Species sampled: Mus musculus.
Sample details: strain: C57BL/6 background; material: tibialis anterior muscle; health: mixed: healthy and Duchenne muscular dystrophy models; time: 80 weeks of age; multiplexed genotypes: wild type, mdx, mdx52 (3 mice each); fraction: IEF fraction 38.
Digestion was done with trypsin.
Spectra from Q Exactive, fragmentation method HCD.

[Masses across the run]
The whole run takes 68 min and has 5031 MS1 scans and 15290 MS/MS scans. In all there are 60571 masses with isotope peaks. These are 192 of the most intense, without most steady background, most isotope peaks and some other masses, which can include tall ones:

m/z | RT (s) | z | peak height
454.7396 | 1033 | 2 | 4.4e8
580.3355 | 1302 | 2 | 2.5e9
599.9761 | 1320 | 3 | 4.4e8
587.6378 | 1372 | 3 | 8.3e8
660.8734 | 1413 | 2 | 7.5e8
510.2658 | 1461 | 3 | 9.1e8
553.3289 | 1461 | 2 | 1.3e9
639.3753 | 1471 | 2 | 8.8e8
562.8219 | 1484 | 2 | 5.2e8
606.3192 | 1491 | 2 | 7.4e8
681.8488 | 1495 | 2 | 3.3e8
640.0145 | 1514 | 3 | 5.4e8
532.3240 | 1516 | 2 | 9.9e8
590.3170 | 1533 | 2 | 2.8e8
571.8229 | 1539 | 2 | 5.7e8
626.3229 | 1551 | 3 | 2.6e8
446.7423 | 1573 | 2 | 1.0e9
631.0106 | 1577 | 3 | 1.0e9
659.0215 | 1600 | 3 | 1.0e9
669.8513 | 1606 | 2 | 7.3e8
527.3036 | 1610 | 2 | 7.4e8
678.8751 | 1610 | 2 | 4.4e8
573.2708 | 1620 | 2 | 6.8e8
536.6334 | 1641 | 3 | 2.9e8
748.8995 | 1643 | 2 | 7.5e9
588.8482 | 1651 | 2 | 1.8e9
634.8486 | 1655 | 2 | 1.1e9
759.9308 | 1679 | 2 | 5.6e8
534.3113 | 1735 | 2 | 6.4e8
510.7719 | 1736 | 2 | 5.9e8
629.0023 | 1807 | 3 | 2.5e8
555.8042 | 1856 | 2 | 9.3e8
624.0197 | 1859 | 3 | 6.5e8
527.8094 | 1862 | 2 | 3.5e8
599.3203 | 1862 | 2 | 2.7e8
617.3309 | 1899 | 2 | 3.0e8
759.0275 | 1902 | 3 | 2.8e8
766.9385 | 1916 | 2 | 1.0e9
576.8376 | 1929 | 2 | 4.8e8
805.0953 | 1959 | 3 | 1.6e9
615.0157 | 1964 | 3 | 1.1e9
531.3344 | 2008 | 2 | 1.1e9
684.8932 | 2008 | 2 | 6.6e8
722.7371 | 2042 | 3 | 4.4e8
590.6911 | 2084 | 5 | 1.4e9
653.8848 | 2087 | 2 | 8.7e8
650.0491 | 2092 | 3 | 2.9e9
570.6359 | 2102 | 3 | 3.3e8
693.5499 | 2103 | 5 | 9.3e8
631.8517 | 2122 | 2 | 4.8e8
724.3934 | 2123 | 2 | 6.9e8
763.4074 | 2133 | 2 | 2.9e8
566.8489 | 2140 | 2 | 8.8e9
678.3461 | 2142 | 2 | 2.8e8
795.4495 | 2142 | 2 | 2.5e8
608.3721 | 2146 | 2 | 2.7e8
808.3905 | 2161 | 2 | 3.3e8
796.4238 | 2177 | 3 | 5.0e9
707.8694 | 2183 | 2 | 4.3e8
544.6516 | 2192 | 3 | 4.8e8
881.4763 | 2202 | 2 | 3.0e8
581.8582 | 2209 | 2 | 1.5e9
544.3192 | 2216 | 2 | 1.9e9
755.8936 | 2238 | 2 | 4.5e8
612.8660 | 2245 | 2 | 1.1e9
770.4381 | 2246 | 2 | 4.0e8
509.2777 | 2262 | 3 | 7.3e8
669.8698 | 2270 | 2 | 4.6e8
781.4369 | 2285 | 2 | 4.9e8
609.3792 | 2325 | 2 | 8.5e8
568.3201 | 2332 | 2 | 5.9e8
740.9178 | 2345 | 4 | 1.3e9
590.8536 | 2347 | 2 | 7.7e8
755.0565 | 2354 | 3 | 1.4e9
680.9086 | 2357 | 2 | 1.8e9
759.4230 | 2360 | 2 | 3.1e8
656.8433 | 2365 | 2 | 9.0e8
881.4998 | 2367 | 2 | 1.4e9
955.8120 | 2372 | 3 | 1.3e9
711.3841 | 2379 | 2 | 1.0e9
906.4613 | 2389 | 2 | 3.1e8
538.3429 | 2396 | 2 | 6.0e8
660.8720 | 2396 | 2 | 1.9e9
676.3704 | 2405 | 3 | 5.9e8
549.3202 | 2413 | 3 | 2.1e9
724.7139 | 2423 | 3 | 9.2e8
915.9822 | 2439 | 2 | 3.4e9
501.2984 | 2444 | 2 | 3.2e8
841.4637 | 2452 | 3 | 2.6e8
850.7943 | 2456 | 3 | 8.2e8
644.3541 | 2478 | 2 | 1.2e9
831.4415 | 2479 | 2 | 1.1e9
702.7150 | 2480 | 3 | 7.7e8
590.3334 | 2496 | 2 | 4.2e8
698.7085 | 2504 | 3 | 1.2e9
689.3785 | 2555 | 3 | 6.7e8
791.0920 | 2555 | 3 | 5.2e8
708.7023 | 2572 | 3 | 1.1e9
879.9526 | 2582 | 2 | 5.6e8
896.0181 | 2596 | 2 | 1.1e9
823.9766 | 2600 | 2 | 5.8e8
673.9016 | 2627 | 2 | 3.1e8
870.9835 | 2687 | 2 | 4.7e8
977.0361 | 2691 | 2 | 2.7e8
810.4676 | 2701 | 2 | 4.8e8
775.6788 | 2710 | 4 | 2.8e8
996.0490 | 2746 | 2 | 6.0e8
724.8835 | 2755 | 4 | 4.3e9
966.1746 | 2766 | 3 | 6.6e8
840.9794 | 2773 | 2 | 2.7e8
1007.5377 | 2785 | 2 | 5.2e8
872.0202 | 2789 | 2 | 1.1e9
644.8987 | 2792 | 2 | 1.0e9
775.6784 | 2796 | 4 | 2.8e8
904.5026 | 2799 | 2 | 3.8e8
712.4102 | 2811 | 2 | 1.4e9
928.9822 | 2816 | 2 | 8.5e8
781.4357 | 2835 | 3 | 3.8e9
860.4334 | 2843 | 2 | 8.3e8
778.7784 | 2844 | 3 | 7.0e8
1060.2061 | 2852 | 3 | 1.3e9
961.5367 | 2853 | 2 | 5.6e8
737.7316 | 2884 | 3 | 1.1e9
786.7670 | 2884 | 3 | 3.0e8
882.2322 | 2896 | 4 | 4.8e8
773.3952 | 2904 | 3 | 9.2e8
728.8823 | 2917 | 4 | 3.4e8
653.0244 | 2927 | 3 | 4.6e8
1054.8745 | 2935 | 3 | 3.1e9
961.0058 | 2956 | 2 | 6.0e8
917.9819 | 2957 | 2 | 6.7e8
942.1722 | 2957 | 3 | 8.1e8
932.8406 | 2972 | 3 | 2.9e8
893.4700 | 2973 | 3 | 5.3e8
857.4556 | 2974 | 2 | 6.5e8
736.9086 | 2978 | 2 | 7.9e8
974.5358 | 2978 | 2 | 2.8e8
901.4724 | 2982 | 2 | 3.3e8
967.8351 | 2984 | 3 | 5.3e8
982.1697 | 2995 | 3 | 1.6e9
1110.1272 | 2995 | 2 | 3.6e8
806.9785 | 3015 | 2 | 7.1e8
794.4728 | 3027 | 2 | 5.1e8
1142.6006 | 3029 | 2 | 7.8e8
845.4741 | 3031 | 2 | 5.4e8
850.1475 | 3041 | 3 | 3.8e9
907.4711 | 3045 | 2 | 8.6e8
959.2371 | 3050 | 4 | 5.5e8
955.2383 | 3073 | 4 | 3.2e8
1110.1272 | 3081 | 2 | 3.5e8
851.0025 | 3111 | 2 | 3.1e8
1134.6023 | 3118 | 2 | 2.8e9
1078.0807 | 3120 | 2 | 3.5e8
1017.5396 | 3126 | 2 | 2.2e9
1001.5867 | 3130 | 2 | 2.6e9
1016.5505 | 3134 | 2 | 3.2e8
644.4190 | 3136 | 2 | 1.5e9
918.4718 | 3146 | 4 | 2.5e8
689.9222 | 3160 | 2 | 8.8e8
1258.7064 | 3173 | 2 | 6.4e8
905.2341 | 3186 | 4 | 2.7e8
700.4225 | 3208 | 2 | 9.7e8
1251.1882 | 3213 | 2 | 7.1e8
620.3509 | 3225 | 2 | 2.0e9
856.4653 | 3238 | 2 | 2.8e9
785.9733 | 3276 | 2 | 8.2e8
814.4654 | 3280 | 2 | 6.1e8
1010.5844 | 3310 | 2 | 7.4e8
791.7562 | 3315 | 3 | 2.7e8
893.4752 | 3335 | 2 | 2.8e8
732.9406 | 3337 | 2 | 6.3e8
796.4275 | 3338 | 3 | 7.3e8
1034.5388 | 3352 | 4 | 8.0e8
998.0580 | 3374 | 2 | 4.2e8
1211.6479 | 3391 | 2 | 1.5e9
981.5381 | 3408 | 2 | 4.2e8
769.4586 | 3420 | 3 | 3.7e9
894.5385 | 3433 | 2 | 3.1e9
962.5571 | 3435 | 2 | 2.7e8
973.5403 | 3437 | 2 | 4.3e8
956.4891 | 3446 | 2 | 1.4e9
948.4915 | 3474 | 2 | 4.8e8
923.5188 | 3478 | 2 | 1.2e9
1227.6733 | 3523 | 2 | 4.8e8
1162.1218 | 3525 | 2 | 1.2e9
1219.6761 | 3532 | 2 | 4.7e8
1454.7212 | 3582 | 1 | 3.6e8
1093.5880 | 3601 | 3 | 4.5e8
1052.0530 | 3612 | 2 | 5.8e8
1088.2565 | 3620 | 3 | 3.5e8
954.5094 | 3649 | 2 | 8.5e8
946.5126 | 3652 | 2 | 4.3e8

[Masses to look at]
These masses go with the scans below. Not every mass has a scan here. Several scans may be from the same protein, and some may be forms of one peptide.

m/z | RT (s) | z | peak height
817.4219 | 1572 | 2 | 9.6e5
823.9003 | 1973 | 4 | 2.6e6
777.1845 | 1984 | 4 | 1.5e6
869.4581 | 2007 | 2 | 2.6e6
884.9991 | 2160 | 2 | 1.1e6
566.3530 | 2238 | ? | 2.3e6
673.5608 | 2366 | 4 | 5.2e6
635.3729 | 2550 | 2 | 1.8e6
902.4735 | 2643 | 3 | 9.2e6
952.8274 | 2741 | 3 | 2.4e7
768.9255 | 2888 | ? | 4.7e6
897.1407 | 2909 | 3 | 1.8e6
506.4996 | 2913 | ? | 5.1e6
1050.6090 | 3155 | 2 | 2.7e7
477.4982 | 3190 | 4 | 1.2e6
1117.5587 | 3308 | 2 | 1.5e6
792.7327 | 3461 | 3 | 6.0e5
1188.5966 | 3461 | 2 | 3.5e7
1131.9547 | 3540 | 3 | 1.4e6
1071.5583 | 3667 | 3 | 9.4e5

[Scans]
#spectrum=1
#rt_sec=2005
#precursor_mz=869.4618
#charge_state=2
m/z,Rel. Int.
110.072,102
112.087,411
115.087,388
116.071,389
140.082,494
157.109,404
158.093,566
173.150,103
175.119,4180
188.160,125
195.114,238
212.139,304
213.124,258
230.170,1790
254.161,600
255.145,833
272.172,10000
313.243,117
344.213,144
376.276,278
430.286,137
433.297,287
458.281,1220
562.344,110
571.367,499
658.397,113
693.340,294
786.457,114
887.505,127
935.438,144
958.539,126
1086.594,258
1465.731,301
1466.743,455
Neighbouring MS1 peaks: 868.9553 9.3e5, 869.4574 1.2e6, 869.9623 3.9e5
Top hit: (+229.16)-K(+100.02)ISQTAQTYDPR with an M+1 precursor, probability 90%
From: Ryanodine receptor 1 (Ryr1, E9PZQ0)
What each peak is:
175.119,y1 +R
272.172,y2 +P
458.281,b1 +(+229.16)-K(+100.02)
571.367,b2 +I
658.397,b3 +S
786.457,b4 +Q
887.505,b5 +T
958.539,b6 +A
1086.594,b7 +Q
1465.731,b10 +TYD
157.109,y1-H2O
158.093,y1-NH3
254.161,y2-H2O
255.145,y2-NH3
430.286,a1
112.087,imm. R-NH3
230.170,whole tag
1466.743,b10 M+1

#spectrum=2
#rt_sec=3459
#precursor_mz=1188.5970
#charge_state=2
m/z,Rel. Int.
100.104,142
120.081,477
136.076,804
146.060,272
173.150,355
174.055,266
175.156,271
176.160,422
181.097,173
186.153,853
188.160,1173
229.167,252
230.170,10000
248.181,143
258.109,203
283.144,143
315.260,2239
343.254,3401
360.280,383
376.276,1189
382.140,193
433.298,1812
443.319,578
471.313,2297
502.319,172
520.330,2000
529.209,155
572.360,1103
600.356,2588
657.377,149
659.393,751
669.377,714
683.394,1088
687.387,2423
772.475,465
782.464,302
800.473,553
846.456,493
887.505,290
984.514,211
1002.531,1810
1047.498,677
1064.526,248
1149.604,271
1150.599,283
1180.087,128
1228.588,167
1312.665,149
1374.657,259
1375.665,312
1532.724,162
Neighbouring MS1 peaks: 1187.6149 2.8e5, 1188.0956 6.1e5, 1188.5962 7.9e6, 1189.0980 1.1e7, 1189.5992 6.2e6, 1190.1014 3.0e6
Top hit: (+229.16)-LQESISDFYW(+31.99)YYSGK(+229.16), probability 90%
From: Ryanodine receptor 1 (Ryr1, E9PZQ0) (or a close relative)
What each peak is:
376.276,y1 +K(+229.16)
433.298,y2 +G
520.330,y3 +S
683.394,y4 +Y
846.456,y5 +Y
1064.526,y6 +W(+31.99)
1374.657,y8 +FY
343.254,b1 +(+229.16)-L
471.313,b2 +Q
600.356,b3 +E
687.387,b4 +S
800.473,b5 +I
887.505,b6 +S
1002.531,b7 +D
1149.604,b8 +F
1312.665,b9 +Y
502.319,y3-H2O
1047.498,y6-NH3
669.377,b4-H2O
782.464,b5-H2O
984.514,b7-H2O
315.260,a1
443.319,a2
572.360,a3
659.393,a4
772.475,a5
1180.087,prec-NH3 2+
258.109,internal-QE
382.140,internal-YW(+31.99)
529.209,internal-FYW(+31.99)
120.081,imm. F
136.076,imm. Y
230.170,whole tag
1150.599,b8 M+1
1375.665,y8 M+1

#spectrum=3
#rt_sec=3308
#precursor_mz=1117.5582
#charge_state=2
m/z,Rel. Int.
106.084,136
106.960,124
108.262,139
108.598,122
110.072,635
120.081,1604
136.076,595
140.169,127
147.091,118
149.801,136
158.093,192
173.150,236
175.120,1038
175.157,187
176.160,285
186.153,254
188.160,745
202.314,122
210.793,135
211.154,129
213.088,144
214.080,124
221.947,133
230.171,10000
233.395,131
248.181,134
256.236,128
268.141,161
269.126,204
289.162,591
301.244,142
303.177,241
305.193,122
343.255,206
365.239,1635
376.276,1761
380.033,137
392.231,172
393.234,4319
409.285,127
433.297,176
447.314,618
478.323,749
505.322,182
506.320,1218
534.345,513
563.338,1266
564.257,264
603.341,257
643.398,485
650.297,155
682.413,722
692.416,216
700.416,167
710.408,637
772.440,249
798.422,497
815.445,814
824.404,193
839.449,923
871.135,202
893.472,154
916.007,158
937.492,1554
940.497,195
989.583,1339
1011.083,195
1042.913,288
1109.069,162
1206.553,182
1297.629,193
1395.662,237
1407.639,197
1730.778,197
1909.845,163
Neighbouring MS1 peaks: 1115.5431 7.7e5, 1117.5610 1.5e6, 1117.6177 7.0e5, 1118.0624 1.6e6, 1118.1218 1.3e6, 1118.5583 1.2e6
Top hit: (+229.16)-YIGFETANGDIFIC(+57.02)TQR, probability 99%
From: Leucine--tRNA ligase, cytoplasmic (Lars1, Q8BMJ2)
What each peak is:
175.120,y1 +R
303.177,y2 +Q
564.257,y4 +C(+57.02)T
824.404,y6 +FI
937.492,y7 +I
1395.662,y12
393.234,b1 +(+229.16)-Y
506.320,b2 +I
563.338,b3 +G
710.408,b4 +F
839.449,b5 +E
940.497,b6 +T
1297.629,b10
158.093,y1-NH3
1206.553,y10-NH3
365.239,a1
478.323,a2
682.413,a4
120.081,imm. F
136.076,imm. Y
230.171,whole tag

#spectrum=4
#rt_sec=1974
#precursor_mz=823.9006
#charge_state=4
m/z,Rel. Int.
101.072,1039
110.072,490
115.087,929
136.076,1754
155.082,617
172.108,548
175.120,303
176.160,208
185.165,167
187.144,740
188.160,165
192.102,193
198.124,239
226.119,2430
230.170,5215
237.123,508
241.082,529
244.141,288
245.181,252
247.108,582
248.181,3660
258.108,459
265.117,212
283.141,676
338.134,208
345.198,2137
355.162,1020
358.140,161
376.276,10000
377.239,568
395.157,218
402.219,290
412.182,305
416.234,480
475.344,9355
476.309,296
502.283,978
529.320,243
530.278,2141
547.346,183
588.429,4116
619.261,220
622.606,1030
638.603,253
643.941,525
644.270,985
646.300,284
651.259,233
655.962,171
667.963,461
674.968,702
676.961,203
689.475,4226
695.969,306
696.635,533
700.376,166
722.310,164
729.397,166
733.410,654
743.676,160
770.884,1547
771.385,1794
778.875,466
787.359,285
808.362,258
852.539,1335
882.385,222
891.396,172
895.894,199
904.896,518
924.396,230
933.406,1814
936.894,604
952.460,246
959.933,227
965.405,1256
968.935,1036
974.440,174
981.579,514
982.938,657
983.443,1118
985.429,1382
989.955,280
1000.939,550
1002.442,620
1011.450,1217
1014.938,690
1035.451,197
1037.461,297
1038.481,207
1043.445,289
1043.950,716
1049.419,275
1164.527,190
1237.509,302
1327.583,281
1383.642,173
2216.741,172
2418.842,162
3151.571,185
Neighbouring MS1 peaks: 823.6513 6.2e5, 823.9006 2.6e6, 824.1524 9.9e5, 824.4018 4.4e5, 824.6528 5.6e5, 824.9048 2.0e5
Top hit: (+229.16)-DGQPC(+57.02)M(+15.99)DHDRQTGEGVGPQEYTLVK(+229.16) with an M+1 precursor, probability 95%
From: Leucine--tRNA ligase, cytoplasmic (Lars1, Q8BMJ2)
What each peak is:
376.276,y1 +K(+229.16)
475.344,y2 +V
588.429,y3 +L
689.475,y4 +T
852.539,y5 +Y
981.579,y6 +E
345.198,b1 +(+229.16)-D
402.219,b2 +G
530.278,b3 +Q
787.359,b5 +PC(+57.02)
1049.419,b7 +M(+15.99)D
651.259,b9 2+ +HD
936.894,b14 2+
965.405,b15 2+ +G
643.941,b15 3+
1014.938,b16 2+ +V
676.961,b16 3+
1043.445,b17 2+ +G
695.969,b17 3+
985.429,b7-CH4SO
1237.509,b9-CH4SO
502.283,a3
155.082,internal-GP
198.124,internal-QP-CO
226.119,internal-QP
237.123,internal-YT-CO
247.108,internal-YT-H2O
258.108,internal-QE
265.117,internal-YT
283.141,internal-GQP
355.162,internal-PQE
412.182,internal-GPQE
101.072,imm. Q
110.072,imm. H
136.076,imm. Y
230.170,whole tag
644.270,b15 3+ M+1
1043.950,b17 2+ M+1

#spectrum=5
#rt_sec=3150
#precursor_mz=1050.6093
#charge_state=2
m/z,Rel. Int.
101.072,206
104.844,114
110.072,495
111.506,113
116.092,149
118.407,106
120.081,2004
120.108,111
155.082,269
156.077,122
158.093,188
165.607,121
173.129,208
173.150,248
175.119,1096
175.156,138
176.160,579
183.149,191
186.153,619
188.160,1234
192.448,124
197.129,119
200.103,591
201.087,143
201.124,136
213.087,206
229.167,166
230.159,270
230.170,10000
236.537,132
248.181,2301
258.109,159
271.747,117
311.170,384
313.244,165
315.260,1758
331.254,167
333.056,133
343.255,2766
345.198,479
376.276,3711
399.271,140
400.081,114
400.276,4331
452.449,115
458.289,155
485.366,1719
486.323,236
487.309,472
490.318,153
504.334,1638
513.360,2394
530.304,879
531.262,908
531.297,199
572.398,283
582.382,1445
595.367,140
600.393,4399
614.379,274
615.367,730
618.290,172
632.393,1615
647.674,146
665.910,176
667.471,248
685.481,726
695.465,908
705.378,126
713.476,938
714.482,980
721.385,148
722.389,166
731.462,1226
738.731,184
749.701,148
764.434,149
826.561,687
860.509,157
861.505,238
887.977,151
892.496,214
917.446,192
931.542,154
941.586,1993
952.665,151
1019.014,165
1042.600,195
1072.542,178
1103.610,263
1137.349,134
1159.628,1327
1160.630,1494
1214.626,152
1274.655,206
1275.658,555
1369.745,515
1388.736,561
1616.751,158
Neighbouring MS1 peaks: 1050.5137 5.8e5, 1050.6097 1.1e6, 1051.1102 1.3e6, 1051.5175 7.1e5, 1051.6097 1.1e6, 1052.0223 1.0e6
Top hit: (+229.16)-LGISILN(+0.98)GGNAEVQQK(+229.16), probability 99%
From: Ryanodine receptor 1 (Ryr1, E9PZQ0)
What each peak is:
376.276,y1 +K(+229.16)
504.334,y2 +Q
632.393,y3 +Q
731.462,y4 +V
860.509,y5 +E
931.542,y6 +A
1159.628,y9 +GGN
1274.655,y10 +N(+0.98)
343.255,b1 +(+229.16)-L
400.276,b2 +G
513.360,b3 +I
600.393,b4 +S
713.476,b5 +I
826.561,b6 +L
941.586,b7 +N(+0.98)
1369.745,b12
486.323,y2-H2O
487.309,y2-NH3
614.379,y3-H2O
615.367,y3-NH3
582.382,b4-H2O
695.465,b5-H2O
315.260,a1
485.366,a3
572.398,a4
685.481,a5
173.129,internal-IS-CO
201.087,internal-AE
201.124,internal-IS
101.072,imm. Q
230.170,whole tag
1160.630,y9 M+1

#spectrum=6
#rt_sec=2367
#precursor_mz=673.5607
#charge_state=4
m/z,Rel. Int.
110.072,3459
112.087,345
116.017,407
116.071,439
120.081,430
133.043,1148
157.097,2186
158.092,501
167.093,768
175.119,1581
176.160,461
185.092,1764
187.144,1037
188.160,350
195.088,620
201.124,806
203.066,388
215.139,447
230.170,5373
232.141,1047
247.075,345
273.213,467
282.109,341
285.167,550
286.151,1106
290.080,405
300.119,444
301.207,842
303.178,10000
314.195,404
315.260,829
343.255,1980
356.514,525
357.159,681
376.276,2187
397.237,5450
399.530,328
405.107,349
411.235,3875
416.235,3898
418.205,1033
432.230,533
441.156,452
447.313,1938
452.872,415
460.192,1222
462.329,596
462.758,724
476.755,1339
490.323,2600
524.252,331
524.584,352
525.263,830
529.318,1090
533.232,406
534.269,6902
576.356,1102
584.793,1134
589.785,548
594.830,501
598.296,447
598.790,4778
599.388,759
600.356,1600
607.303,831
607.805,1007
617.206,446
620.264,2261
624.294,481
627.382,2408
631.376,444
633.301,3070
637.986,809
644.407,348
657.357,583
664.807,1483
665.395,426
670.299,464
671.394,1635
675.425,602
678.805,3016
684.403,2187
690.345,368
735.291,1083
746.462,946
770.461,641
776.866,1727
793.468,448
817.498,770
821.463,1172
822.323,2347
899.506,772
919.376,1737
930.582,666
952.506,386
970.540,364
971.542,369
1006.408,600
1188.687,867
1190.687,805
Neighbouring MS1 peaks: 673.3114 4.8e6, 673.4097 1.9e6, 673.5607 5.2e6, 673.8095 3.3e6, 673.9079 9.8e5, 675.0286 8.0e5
Top hit: (+229.16)-LFHGHMDEC(+57.02)LTISPSDSDDQR with an M+2 precursor, probability 99%
From: Ryanodine receptor 1 (Ryr1, E9PZQ0)
What each peak is:
175.119,y1 +R
303.178,y2 +Q
418.205,y3 +D
533.232,y4 +D
620.264,y5 +S
735.291,y6 +D
822.323,y7 +S
919.376,y8 +P
460.192,y8 2+
1006.408,y9 +S
343.255,b1 +(+229.16)-L
490.323,b2 +F
627.382,b3 +H
314.195,b3 2+
684.403,b4 +G
821.463,b5 +H
411.235,b5 2+
952.506,b6 +M
476.755,b6 2+
534.269,b7 2+ +D
356.514,b7 3+
598.790,b8 2+ +E
399.530,b8 3+
678.805,b9 2+ +C(+57.02)
452.872,b9 3+
524.252,b11 3+ +LT
158.092,y1-NH3
285.167,y2-H2O
286.151,y2-NH3
525.263,b7-H2O 2+
589.785,b8-H2O 2+
776.866,b11-H2O 2+
315.260,a1
462.329,a2
599.388,a3
793.468,a5
157.097,internal-SP-CO
167.093,internal-HG-CO
185.092,internal-SP
187.144,internal-LT-CO
195.088,internal-HG
201.124,internal-IS
203.066,internal-SD
215.139,internal-LT
247.075,internal-MD
282.109,internal-PSD-H2O
290.080,internal-EC(+57.02)
300.119,internal-PSD
405.107,internal-DEC(+57.02)
441.156,internal-GHMD
617.206,internal-PSDSDD
110.072,imm. H
112.087,imm. R-NH3
120.081,imm. F
133.043,imm. C(cam)
230.170,whole tag
524.584,b11 3+ M+1

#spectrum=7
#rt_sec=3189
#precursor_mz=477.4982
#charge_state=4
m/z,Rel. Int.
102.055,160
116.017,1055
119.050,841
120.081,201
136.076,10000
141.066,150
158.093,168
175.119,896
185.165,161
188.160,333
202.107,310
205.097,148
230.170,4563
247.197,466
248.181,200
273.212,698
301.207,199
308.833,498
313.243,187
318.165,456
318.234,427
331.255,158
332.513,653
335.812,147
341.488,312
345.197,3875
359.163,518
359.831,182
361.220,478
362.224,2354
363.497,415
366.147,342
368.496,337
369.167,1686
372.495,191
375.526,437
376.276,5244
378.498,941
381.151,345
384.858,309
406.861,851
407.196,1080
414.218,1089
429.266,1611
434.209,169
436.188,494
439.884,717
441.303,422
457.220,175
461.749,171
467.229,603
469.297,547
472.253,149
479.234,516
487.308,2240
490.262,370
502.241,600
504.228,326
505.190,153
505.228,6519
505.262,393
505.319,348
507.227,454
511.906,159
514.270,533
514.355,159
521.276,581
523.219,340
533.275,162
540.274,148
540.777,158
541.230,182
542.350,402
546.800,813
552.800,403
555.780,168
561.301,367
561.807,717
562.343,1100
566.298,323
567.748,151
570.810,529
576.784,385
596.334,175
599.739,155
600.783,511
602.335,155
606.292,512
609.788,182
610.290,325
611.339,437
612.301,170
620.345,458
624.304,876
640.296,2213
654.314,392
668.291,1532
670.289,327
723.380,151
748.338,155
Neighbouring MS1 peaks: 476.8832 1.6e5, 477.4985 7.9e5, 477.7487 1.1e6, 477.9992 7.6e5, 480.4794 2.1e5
Top hit: not identified

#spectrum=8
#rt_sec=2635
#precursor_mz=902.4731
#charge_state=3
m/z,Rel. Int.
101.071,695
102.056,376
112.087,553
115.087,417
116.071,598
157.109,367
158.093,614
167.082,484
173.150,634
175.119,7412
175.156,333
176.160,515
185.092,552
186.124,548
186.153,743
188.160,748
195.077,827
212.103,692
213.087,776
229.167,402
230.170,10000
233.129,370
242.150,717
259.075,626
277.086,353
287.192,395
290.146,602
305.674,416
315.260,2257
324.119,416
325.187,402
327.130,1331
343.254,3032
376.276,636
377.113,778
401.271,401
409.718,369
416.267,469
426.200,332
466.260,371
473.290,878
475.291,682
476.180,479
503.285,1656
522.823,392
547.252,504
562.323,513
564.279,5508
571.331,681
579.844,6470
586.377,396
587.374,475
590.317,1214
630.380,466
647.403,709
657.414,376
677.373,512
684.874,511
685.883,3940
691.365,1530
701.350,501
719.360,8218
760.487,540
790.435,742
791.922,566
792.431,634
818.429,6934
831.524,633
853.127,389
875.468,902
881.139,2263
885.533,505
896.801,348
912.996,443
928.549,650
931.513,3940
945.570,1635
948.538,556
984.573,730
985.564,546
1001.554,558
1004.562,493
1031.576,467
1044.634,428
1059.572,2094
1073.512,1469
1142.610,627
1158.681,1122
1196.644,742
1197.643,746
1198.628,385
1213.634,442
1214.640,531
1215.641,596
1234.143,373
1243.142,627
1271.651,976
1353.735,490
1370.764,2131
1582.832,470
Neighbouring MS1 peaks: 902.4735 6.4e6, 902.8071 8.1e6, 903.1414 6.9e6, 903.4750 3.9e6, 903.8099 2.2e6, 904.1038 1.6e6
Top hit: (+229.16)-IC(+57.02)SEVLQM(+15.99)EPDNVNALK(+229.16)DR, probability 99%
From: DnaJ homolog subfamily C member 3 (Dnajc3, Q91YW3)
What each peak is:
175.119,y1 +R
290.146,y2 +D
647.403,y3 +K(+229.16)
760.487,y4 +L
831.524,y5 +A
416.267,y5 2+
945.570,y6 +N
473.290,y6 2+
1044.634,y7 +V
522.823,y7 2+
1158.681,y8 +N
579.844,y8 2+
1370.764,y10 +PD
685.883,y10 2+
343.254,b1 +(+229.16)-I
503.285,b2 +C(+57.02)
590.317,b3 +S
719.360,b4 +E
818.429,b5 +V
931.513,b6 +L
1059.572,b7 +Q
157.109,y1-H2O
158.093,y1-NH3
630.380,y3-NH3
928.549,y6-NH3
571.331,y8-NH3 2+
1353.735,y10-NH3
677.373,y10-NH3 2+
1582.832,y12-CH4SO
701.350,b4-H2O
1142.610,b8-CH4SO
1271.651,b9-CH4SO
315.260,a1
475.291,a2
562.323,a3
691.365,a4
790.435,a5
1031.576,a7
881.139,prec-CH4SO 3+
896.801,prec-NH3 3+
185.092,internal-PD-CO
213.087,internal-PD
242.150,internal-LQ
259.075,internal-M(+15.99)E-H2O
277.086,internal-M(+15.99)E
327.130,internal-PDN
377.113,internal-C(+57.02)SE
426.200,internal-PDNV
476.180,internal-C(+57.02)SEV
586.377,internal-LK(+229.16)D
657.414,internal-ALK(+229.16)D
101.071,imm. Q
102.056,imm. E
112.087,imm. R-NH3
230.170,whole tag

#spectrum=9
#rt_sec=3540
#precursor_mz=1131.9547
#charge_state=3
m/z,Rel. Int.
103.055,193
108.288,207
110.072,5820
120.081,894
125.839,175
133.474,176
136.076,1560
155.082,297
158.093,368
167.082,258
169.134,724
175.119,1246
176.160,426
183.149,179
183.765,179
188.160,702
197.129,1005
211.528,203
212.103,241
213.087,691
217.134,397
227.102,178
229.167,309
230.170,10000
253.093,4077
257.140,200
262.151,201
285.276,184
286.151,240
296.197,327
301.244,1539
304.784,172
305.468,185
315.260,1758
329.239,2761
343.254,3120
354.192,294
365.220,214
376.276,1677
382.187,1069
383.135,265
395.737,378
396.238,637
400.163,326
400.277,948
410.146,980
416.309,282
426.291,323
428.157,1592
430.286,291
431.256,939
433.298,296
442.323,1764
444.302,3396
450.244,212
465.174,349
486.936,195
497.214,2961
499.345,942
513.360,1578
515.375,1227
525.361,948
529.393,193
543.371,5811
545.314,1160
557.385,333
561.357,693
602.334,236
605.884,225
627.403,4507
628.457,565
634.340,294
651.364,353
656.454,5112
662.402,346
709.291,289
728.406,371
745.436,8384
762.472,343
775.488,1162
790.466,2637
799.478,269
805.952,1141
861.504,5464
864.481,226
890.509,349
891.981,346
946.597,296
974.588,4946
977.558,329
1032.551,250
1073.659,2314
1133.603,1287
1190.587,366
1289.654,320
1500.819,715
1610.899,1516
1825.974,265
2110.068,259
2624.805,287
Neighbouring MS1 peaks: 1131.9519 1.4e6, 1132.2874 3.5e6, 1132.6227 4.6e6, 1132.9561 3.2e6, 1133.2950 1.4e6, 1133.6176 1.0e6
Top hit: (+229.16)-VIANYALVPFHDPDIGPVTLTADPVVFQR, probability 90%
From: Hemicentin-2 (Hmcn2, A2AJ76)
What each peak is:
175.119,y1 +R
450.244,y3 +FQ
745.436,y6 +PVV
1032.551,y9 +TAD
329.239,b1 +(+229.16)-V
442.323,b2 +I
513.360,b3 +A
627.403,b4 +N
790.466,b5 +Y
861.504,b6 +A
974.588,b7 +L
1073.659,b8 +V
158.093,y1-NH3
286.151,y2-NH3
728.406,y6-NH3
301.244,a1
762.472,a5
946.597,a7
296.197,internal-PVV
382.187,internal-PFH
400.163,internal-FHD
465.174,internal-HDPD
497.214,internal-PFHD
709.291,internal-PFHDPD
110.072,imm. H
120.081,imm. F
136.076,imm. Y
230.170,whole tag

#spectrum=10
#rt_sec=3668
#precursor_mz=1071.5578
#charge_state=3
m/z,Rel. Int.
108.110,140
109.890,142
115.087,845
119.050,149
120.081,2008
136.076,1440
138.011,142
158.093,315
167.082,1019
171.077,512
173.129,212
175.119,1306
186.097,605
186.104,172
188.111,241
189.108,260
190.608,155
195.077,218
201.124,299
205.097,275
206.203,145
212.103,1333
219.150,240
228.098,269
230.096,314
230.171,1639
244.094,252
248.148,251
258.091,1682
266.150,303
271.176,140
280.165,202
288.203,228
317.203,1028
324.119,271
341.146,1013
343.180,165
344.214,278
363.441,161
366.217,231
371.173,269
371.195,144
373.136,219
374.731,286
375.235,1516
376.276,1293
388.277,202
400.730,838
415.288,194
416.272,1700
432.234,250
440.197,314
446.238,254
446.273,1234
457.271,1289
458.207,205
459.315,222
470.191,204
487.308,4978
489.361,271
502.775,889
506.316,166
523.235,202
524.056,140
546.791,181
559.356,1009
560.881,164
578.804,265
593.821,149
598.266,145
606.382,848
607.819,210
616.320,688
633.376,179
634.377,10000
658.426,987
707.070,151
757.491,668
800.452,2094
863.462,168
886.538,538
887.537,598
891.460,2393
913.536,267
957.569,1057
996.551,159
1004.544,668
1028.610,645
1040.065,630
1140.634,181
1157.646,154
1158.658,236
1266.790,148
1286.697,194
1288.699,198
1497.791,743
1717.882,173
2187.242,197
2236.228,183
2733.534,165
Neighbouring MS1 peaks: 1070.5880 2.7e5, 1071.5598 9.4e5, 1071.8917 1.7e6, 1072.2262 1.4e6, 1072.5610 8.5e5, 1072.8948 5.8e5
Top hit: (+229.16)-SVAFPC(+57.02)ISTGVFGYPNEEAAEVVLASLR, probability 99%
From: ADP-ribose glycohydrolase MACROD1 (Macrod1, Q922B1)
What each peak is:
175.119,y1 +R
288.203,y2 +L
375.235,y3 +S
446.273,y4 +A
559.356,y5 +L
658.426,y6 +V
757.491,y7 +V
886.538,y8 +E
957.569,y9 +A
1028.610,y10 +A
1157.646,y11 +E
1286.697,y12 +E
1497.791,y14 +PN
1717.882,y16 +GY
317.203,b1 +(+229.16)-S
416.272,b2 +V
487.308,b3 +A
634.377,b4 +F
891.460,b6 +PC(+57.02)
1004.544,b7 +I
158.093,y1-NH3
271.176,y2-NH3
1140.634,y11-NH3
388.277,a2
459.315,a3
606.382,a4
863.462,a6
173.129,internal-IS-CO
201.124,internal-IS
205.097,internal-FG
212.103,internal-PN
230.096,internal-PC(+57.02)-CO
244.094,internal-NE
258.091,internal-PC(+57.02)
341.146,internal-PNE
371.173,internal-PC(+57.02)I
371.195,internal-AAEV
373.136,internal-NEE
458.207,internal-PC(+57.02)IS
470.191,internal-PNEE
120.081,imm. F
136.076,imm. Y
230.171,whole tag
887.537,y8 M+1

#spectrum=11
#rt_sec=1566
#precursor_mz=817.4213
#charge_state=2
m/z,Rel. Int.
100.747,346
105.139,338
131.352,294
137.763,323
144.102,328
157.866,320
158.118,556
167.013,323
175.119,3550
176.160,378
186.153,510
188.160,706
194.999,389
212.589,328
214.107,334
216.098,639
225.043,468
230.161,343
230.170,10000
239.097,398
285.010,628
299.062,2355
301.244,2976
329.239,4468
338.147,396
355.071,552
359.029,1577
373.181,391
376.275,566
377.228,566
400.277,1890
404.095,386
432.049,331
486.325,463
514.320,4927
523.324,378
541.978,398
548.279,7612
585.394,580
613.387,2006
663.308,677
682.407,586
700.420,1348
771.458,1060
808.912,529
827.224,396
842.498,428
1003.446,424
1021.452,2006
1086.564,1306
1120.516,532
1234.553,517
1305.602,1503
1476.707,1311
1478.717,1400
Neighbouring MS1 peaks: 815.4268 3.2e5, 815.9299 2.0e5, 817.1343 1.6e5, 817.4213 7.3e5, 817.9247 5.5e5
Top hit: (+229.16)-VANVSAAEDSASQR, probability 99%
From: Probable ATP-dependent RNA helicase DDX56 (Ddx56, Q9D0R4)
What each peak is:
175.119,y1 +R
548.279,y5
663.308,y6 +D
1021.452,y10
1120.516,y11 +V
1305.602,y13 +AN
329.239,b1 +(+229.16)-V
400.277,b2 +A
514.320,b3 +N
613.387,b4 +V
700.420,b5 +S
771.458,b6 +A
842.498,b7 +A
1086.564,b9 +ED
373.181,y3-NH3
1003.446,y10-H2O
682.407,b5-H2O
301.244,a1
486.325,a3
585.394,a4
808.912,prec-NH3 2+
216.098,internal-SQ
230.170,whole tag

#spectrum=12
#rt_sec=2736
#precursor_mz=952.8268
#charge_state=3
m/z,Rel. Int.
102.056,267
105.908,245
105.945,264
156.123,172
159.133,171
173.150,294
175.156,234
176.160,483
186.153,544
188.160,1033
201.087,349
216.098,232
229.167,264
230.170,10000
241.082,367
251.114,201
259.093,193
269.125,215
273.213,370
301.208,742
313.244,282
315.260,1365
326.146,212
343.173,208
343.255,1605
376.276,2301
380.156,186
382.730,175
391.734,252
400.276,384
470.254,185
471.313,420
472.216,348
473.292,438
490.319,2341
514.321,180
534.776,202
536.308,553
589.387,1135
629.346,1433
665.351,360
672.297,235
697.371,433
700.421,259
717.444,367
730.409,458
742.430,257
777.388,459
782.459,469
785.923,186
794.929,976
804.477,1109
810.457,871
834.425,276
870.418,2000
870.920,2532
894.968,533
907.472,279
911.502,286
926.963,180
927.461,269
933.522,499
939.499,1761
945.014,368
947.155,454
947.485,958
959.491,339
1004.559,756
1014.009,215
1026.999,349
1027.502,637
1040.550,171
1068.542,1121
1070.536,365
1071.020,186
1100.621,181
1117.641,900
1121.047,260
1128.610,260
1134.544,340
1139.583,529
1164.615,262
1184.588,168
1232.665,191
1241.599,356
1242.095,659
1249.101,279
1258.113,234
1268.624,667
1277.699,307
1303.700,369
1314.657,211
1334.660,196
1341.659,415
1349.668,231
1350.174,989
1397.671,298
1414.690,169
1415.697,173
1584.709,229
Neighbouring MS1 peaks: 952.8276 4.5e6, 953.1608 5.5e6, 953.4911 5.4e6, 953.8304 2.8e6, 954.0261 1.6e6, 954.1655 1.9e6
Top hit: (+229.16)-AQHELEEAEERADIAESQVNK(+229.16) with an M+2 precursor, probability 98%
From: Myosin-3 (Myh3, P13541)
What each peak is:
376.276,y1 +K(+229.16)
490.319,y2 +N
589.387,y3 +V
717.444,y4 +Q
804.477,y5 +S
933.522,y6 +E
1004.559,y7 +A
1117.641,y8 +I
1232.665,y9 +D
1303.700,y10 +A
730.409,y11 2+ +R
794.929,y12 2+ +E
894.968,y14 2+ +AE
959.491,y15 2+ +E
301.208,b1 +(+229.16)-A
473.292,y2-NH3
700.421,y4-NH3
1100.621,y8-NH3
785.923,y12-H2O 2+
1268.624,y20-H2O 2+
273.213,a1
343.173,internal-RAD
472.216,internal-ERAD
102.056,imm. E
230.170,whole tag

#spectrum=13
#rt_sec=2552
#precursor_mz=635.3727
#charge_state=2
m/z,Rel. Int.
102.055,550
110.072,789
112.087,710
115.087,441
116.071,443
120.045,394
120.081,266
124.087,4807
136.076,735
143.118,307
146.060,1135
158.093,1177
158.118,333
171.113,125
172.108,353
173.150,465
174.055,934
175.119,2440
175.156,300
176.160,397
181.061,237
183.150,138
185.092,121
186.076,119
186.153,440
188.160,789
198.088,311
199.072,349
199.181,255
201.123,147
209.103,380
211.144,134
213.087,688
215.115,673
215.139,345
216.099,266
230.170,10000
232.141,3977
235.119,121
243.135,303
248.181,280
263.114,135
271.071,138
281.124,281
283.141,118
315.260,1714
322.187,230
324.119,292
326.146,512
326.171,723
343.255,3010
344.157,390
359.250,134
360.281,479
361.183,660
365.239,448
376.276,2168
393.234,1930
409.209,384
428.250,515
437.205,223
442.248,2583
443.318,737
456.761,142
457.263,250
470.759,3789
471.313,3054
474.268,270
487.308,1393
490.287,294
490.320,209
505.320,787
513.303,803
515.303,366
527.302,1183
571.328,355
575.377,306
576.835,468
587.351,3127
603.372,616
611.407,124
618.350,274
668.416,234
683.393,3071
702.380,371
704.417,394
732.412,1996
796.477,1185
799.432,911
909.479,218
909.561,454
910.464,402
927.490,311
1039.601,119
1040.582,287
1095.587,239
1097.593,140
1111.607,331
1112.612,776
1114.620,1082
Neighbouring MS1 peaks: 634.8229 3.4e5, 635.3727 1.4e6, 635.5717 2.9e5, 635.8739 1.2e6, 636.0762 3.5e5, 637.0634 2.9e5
Top hit: (+229.16)-LQPDLIEGR, probability 99%
From: Ankyrin-1 (Ank1, Q02357)
What each peak is:
175.119,y1 +R
232.141,y2 +G
361.183,y3 +E
474.268,y4 +I
587.351,y5 +L
702.380,y6 +D
799.432,y7 +P
927.490,y8 +Q
343.255,b1 +(+229.16)-L
471.313,b2 +Q
683.393,b4 +PD
796.477,b5 +L
909.561,b6 +I
158.093,y1-NH3
215.115,y2-NH3
344.157,y3-NH3
909.479,y8-H2O
910.464,y8-NH3
315.260,a1
443.318,a2
326.171,internal-PDL
102.055,imm. E
112.087,imm. R-NH3
230.170,whole tag

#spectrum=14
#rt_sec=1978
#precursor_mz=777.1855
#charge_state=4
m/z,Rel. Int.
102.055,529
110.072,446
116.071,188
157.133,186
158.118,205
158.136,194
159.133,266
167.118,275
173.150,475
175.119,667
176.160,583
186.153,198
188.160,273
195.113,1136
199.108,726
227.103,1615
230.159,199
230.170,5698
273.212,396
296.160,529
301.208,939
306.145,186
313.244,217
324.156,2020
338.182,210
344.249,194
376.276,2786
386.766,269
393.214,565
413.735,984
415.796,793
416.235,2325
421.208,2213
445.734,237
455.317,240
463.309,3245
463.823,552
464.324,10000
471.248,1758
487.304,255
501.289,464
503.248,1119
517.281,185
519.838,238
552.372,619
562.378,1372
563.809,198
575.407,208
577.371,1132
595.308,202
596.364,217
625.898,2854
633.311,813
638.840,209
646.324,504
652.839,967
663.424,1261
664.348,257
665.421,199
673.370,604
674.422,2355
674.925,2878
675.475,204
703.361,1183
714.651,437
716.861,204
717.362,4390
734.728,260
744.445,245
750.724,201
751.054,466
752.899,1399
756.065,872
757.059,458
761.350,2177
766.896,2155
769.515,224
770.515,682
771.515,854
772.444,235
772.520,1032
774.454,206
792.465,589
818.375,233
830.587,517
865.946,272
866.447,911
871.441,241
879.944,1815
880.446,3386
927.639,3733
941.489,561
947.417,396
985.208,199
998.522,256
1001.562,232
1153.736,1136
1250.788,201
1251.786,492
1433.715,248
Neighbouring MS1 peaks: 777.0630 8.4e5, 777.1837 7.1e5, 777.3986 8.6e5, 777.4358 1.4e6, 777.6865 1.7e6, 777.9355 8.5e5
Top hit: (+229.16)-ADTEN(+0.98)GEK(+229.16)EVPEPPPEPPK(+229.16)K(+229.16), probability 99%
From: Ryanodine receptor 1 (Ryr1, E9PZQ0)
What each peak is:
376.276,y1 +K(+229.16)
830.587,y3 +PK(+229.16)
415.796,y3 2+
927.639,y4 +P
464.324,y4 2+
1153.736,y6 +PE
577.371,y6 2+
1250.788,y7 +P
625.898,y7 2+
674.422,y8 2+ +P
301.208,b1 +(+229.16)-A
416.235,b2 +D
517.281,b3 +T
646.324,b4 +E
761.350,b5 +N(+0.98)
818.375,b6 +G
947.417,b7 +E
652.839,b8 2+ +K(+229.16)
1433.715,b9 +E
717.362,b9 2+
766.896,b10 2+ +V
879.944,b12 2+ +PE
519.838,y5-H2O 2+
665.421,y8-H2O 2+
273.212,a1
167.118,internal-PP-CO
195.113,internal-PP
199.108,internal-PE-CO
227.103,internal-PE
306.145,internal-PEP-H2O
324.156,internal-PEP
421.208,internal-PEPP
455.317,internal-PK(+229.16)
487.304,internal-EK(+229.16)
552.372,internal-PPK(+229.16)
673.370,internal-GEK(+229.16)E
102.055,imm. E
230.170,whole tag
674.925,y8 2+ M+1
880.446,b12 2+ M+1

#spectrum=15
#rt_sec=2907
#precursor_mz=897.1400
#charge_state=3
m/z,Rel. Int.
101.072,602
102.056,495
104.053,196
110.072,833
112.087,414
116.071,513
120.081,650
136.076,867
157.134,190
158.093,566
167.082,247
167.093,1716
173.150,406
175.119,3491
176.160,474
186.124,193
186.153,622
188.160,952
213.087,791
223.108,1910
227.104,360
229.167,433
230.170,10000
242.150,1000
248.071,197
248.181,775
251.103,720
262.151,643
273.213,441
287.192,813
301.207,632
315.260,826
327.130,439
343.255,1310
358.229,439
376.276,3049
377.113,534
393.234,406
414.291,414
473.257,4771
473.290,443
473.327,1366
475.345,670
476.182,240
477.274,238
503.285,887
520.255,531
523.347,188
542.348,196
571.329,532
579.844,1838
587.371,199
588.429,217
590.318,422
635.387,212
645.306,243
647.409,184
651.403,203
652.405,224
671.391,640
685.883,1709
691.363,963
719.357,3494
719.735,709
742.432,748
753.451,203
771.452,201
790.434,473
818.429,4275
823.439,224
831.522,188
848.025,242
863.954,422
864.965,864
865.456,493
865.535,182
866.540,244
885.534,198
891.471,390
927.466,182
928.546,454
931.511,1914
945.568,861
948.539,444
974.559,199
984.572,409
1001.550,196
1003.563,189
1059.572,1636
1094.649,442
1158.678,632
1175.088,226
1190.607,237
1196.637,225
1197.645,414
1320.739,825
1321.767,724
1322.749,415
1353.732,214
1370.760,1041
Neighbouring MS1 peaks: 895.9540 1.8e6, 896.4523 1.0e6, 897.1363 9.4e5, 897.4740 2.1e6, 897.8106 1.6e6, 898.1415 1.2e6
Relative to scan 8, this peptide measures about 16.00 Da lighter. Shared peaks include scan 8's y3, y5, y6, y6 2+, y8, y8 2+, y10 and y10 2+.
Top hit: (+229.16)-IC(+57.02)SEVLQMEPDNVNALK(+229.16)DR, probability 99%
From: DnaJ homolog subfamily C member 3 (Dnajc3, Q91YW3)
What each peak is:
175.119,y1 +R
647.409,y3 +K(+229.16)D
831.522,y5 +AL
945.568,y6 +N
473.290,y6 2+
1158.678,y8 +NV
579.844,y8 2+
1370.760,y10 +PD
685.883,y10 2+
343.255,b1 +(+229.16)-I
503.285,b2 +C(+57.02)
590.318,b3 +S
719.357,b4 +E
818.429,b5 +V
931.511,b6 +L
1059.572,b7 +Q
1190.607,b8 +M
158.093,y1-NH3
928.546,y6-NH3
571.329,y8-NH3 2+
1353.732,y10-NH3
315.260,a1
691.363,a4
790.434,a5
891.471,prec-NH3 3+
327.130,internal-PDN
377.113,internal-C(+57.02)SE
476.182,internal-C(+57.02)SEV
101.072,imm. Q
102.056,imm. E
104.053,imm. M
112.087,imm. R-NH3
230.170,whole tag

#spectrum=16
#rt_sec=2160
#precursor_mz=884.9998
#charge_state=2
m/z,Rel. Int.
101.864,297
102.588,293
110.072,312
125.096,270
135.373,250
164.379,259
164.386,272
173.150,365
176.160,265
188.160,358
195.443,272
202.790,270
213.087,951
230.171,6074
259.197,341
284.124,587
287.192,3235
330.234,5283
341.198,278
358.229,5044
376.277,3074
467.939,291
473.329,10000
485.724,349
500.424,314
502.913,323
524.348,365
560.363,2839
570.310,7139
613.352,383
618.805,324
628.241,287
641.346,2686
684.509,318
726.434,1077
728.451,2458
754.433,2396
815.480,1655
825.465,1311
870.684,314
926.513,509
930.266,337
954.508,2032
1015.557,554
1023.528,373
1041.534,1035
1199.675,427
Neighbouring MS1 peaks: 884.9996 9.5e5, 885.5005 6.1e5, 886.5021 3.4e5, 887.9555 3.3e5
Top hit: (+229.16)-GAPN(+0.98)ALAESPASPK(+229.16), probability 98%
From: Nascent polypeptide-associated complex subunit alpha, muscle-specific form (Naca, P70670)
What each peak is:
376.277,y1 +K(+229.16)
473.329,y2 +P
560.363,y3 +S
728.451,y5 +PA
815.480,y6 +S
1015.557,y8 +AE
1199.675,y10 +AL
287.192,b1 +(+229.16)-G
358.229,b2 +A
570.310,b4 +PN(+0.98)
641.346,b5 +A
754.433,b6 +L
825.465,b7 +A
954.508,b8 +E
1041.534,b9 +S
926.513,y7-H2O
1023.528,b9-H2O
259.197,a1
330.234,a2
613.352,a5
726.434,a6
213.087,internal-PN(+0.98)
284.124,internal-APN(+0.98)
230.171,whole tag

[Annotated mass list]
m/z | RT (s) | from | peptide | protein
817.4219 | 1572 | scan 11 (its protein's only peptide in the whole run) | (+229.16)-VANVSAAEDSASQR | Ddx56 (rests on one peptide)
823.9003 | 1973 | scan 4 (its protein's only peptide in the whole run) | (+229.16)-DGQPC(+57.02)M(+15.99)DHDRQTGEGVGPQEYTLVK(+229.16) with an M+1 precursor | Lars1 (rests on one peptide)
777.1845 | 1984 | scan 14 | (+229.16)-ADTEN(+0.98)GEK(+229.16)EVPEPPPEPPK(+229.16)K(+229.16) | Ryr1
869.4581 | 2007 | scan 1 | (+229.16)-K(+100.02)ISQTAQTYDPR with an M+1 precursor | Ryr1
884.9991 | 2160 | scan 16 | (+229.16)-GAPN(+0.98)ALAESPASPK(+229.16) | Naca
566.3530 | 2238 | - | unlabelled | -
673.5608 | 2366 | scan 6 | (+229.16)-LFHGHMDEC(+57.02)LTISPSDSDDQR with an M+2 precursor | Ryr1
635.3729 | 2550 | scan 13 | (+229.16)-LQPDLIEGR | Ank1
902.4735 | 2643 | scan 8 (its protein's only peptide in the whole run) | (+229.16)-IC(+57.02)SEVLQM(+15.99)EPDNVNALK(+229.16)DR | Dnajc3 (rests on one peptide)
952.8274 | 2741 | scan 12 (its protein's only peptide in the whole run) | (+229.16)-AQHELEEAEERADIAESQVNK(+229.16) with an M+2 precursor | Myh3 (rests on one peptide)
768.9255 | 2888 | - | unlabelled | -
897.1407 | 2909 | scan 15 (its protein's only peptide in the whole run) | (+229.16)-IC(+57.02)SEVLQMEPDNVNALK(+229.16)DR | Dnajc3 (rests on one peptide)
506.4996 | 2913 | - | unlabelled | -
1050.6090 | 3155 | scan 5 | (+229.16)-LGISILN(+0.98)GGNAEVQQK(+229.16) | Ryr1
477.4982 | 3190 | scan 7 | unlabelled | -
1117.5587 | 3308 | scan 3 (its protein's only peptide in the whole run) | (+229.16)-YIGFETANGDIFIC(+57.02)TQR | Lars1 (rests on one peptide)
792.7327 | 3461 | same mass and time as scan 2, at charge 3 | (+229.16)-LQESISDFYW(+31.99)YYSGK(+229.16) | Ryr1 (or a close relative)
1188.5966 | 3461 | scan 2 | (+229.16)-LQESISDFYW(+31.99)YYSGK(+229.16) | Ryr1 (or a close relative)
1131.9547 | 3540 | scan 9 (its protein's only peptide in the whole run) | (+229.16)-VIANYALVPFHDPDIGPVTLTADPVVFQR | Hmcn2 (rests on one peptide)
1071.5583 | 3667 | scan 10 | (+229.16)-SVAFPC(+57.02)ISTGVFGYPNEEAAEVVLASLR | Macrod1

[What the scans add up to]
- Scans 1, 2, 5, 6 and 14: 5 peptides of Ryanodine receptor 1 (Ryr1, E9PZQ0). These scans cover residues 223-243, 2842-2853, 3803-3818, 3929-3943 and 4499-4518 of its 5035 residues. 1 of the peptides could also come from a close relative.
- Scans 3 and 4: 2 peptides of Leucine--tRNA ligase, cytoplasmic (Lars1, Q8BMJ2). These scans cover residues 246-270 and 315-331 of its 1178 residues.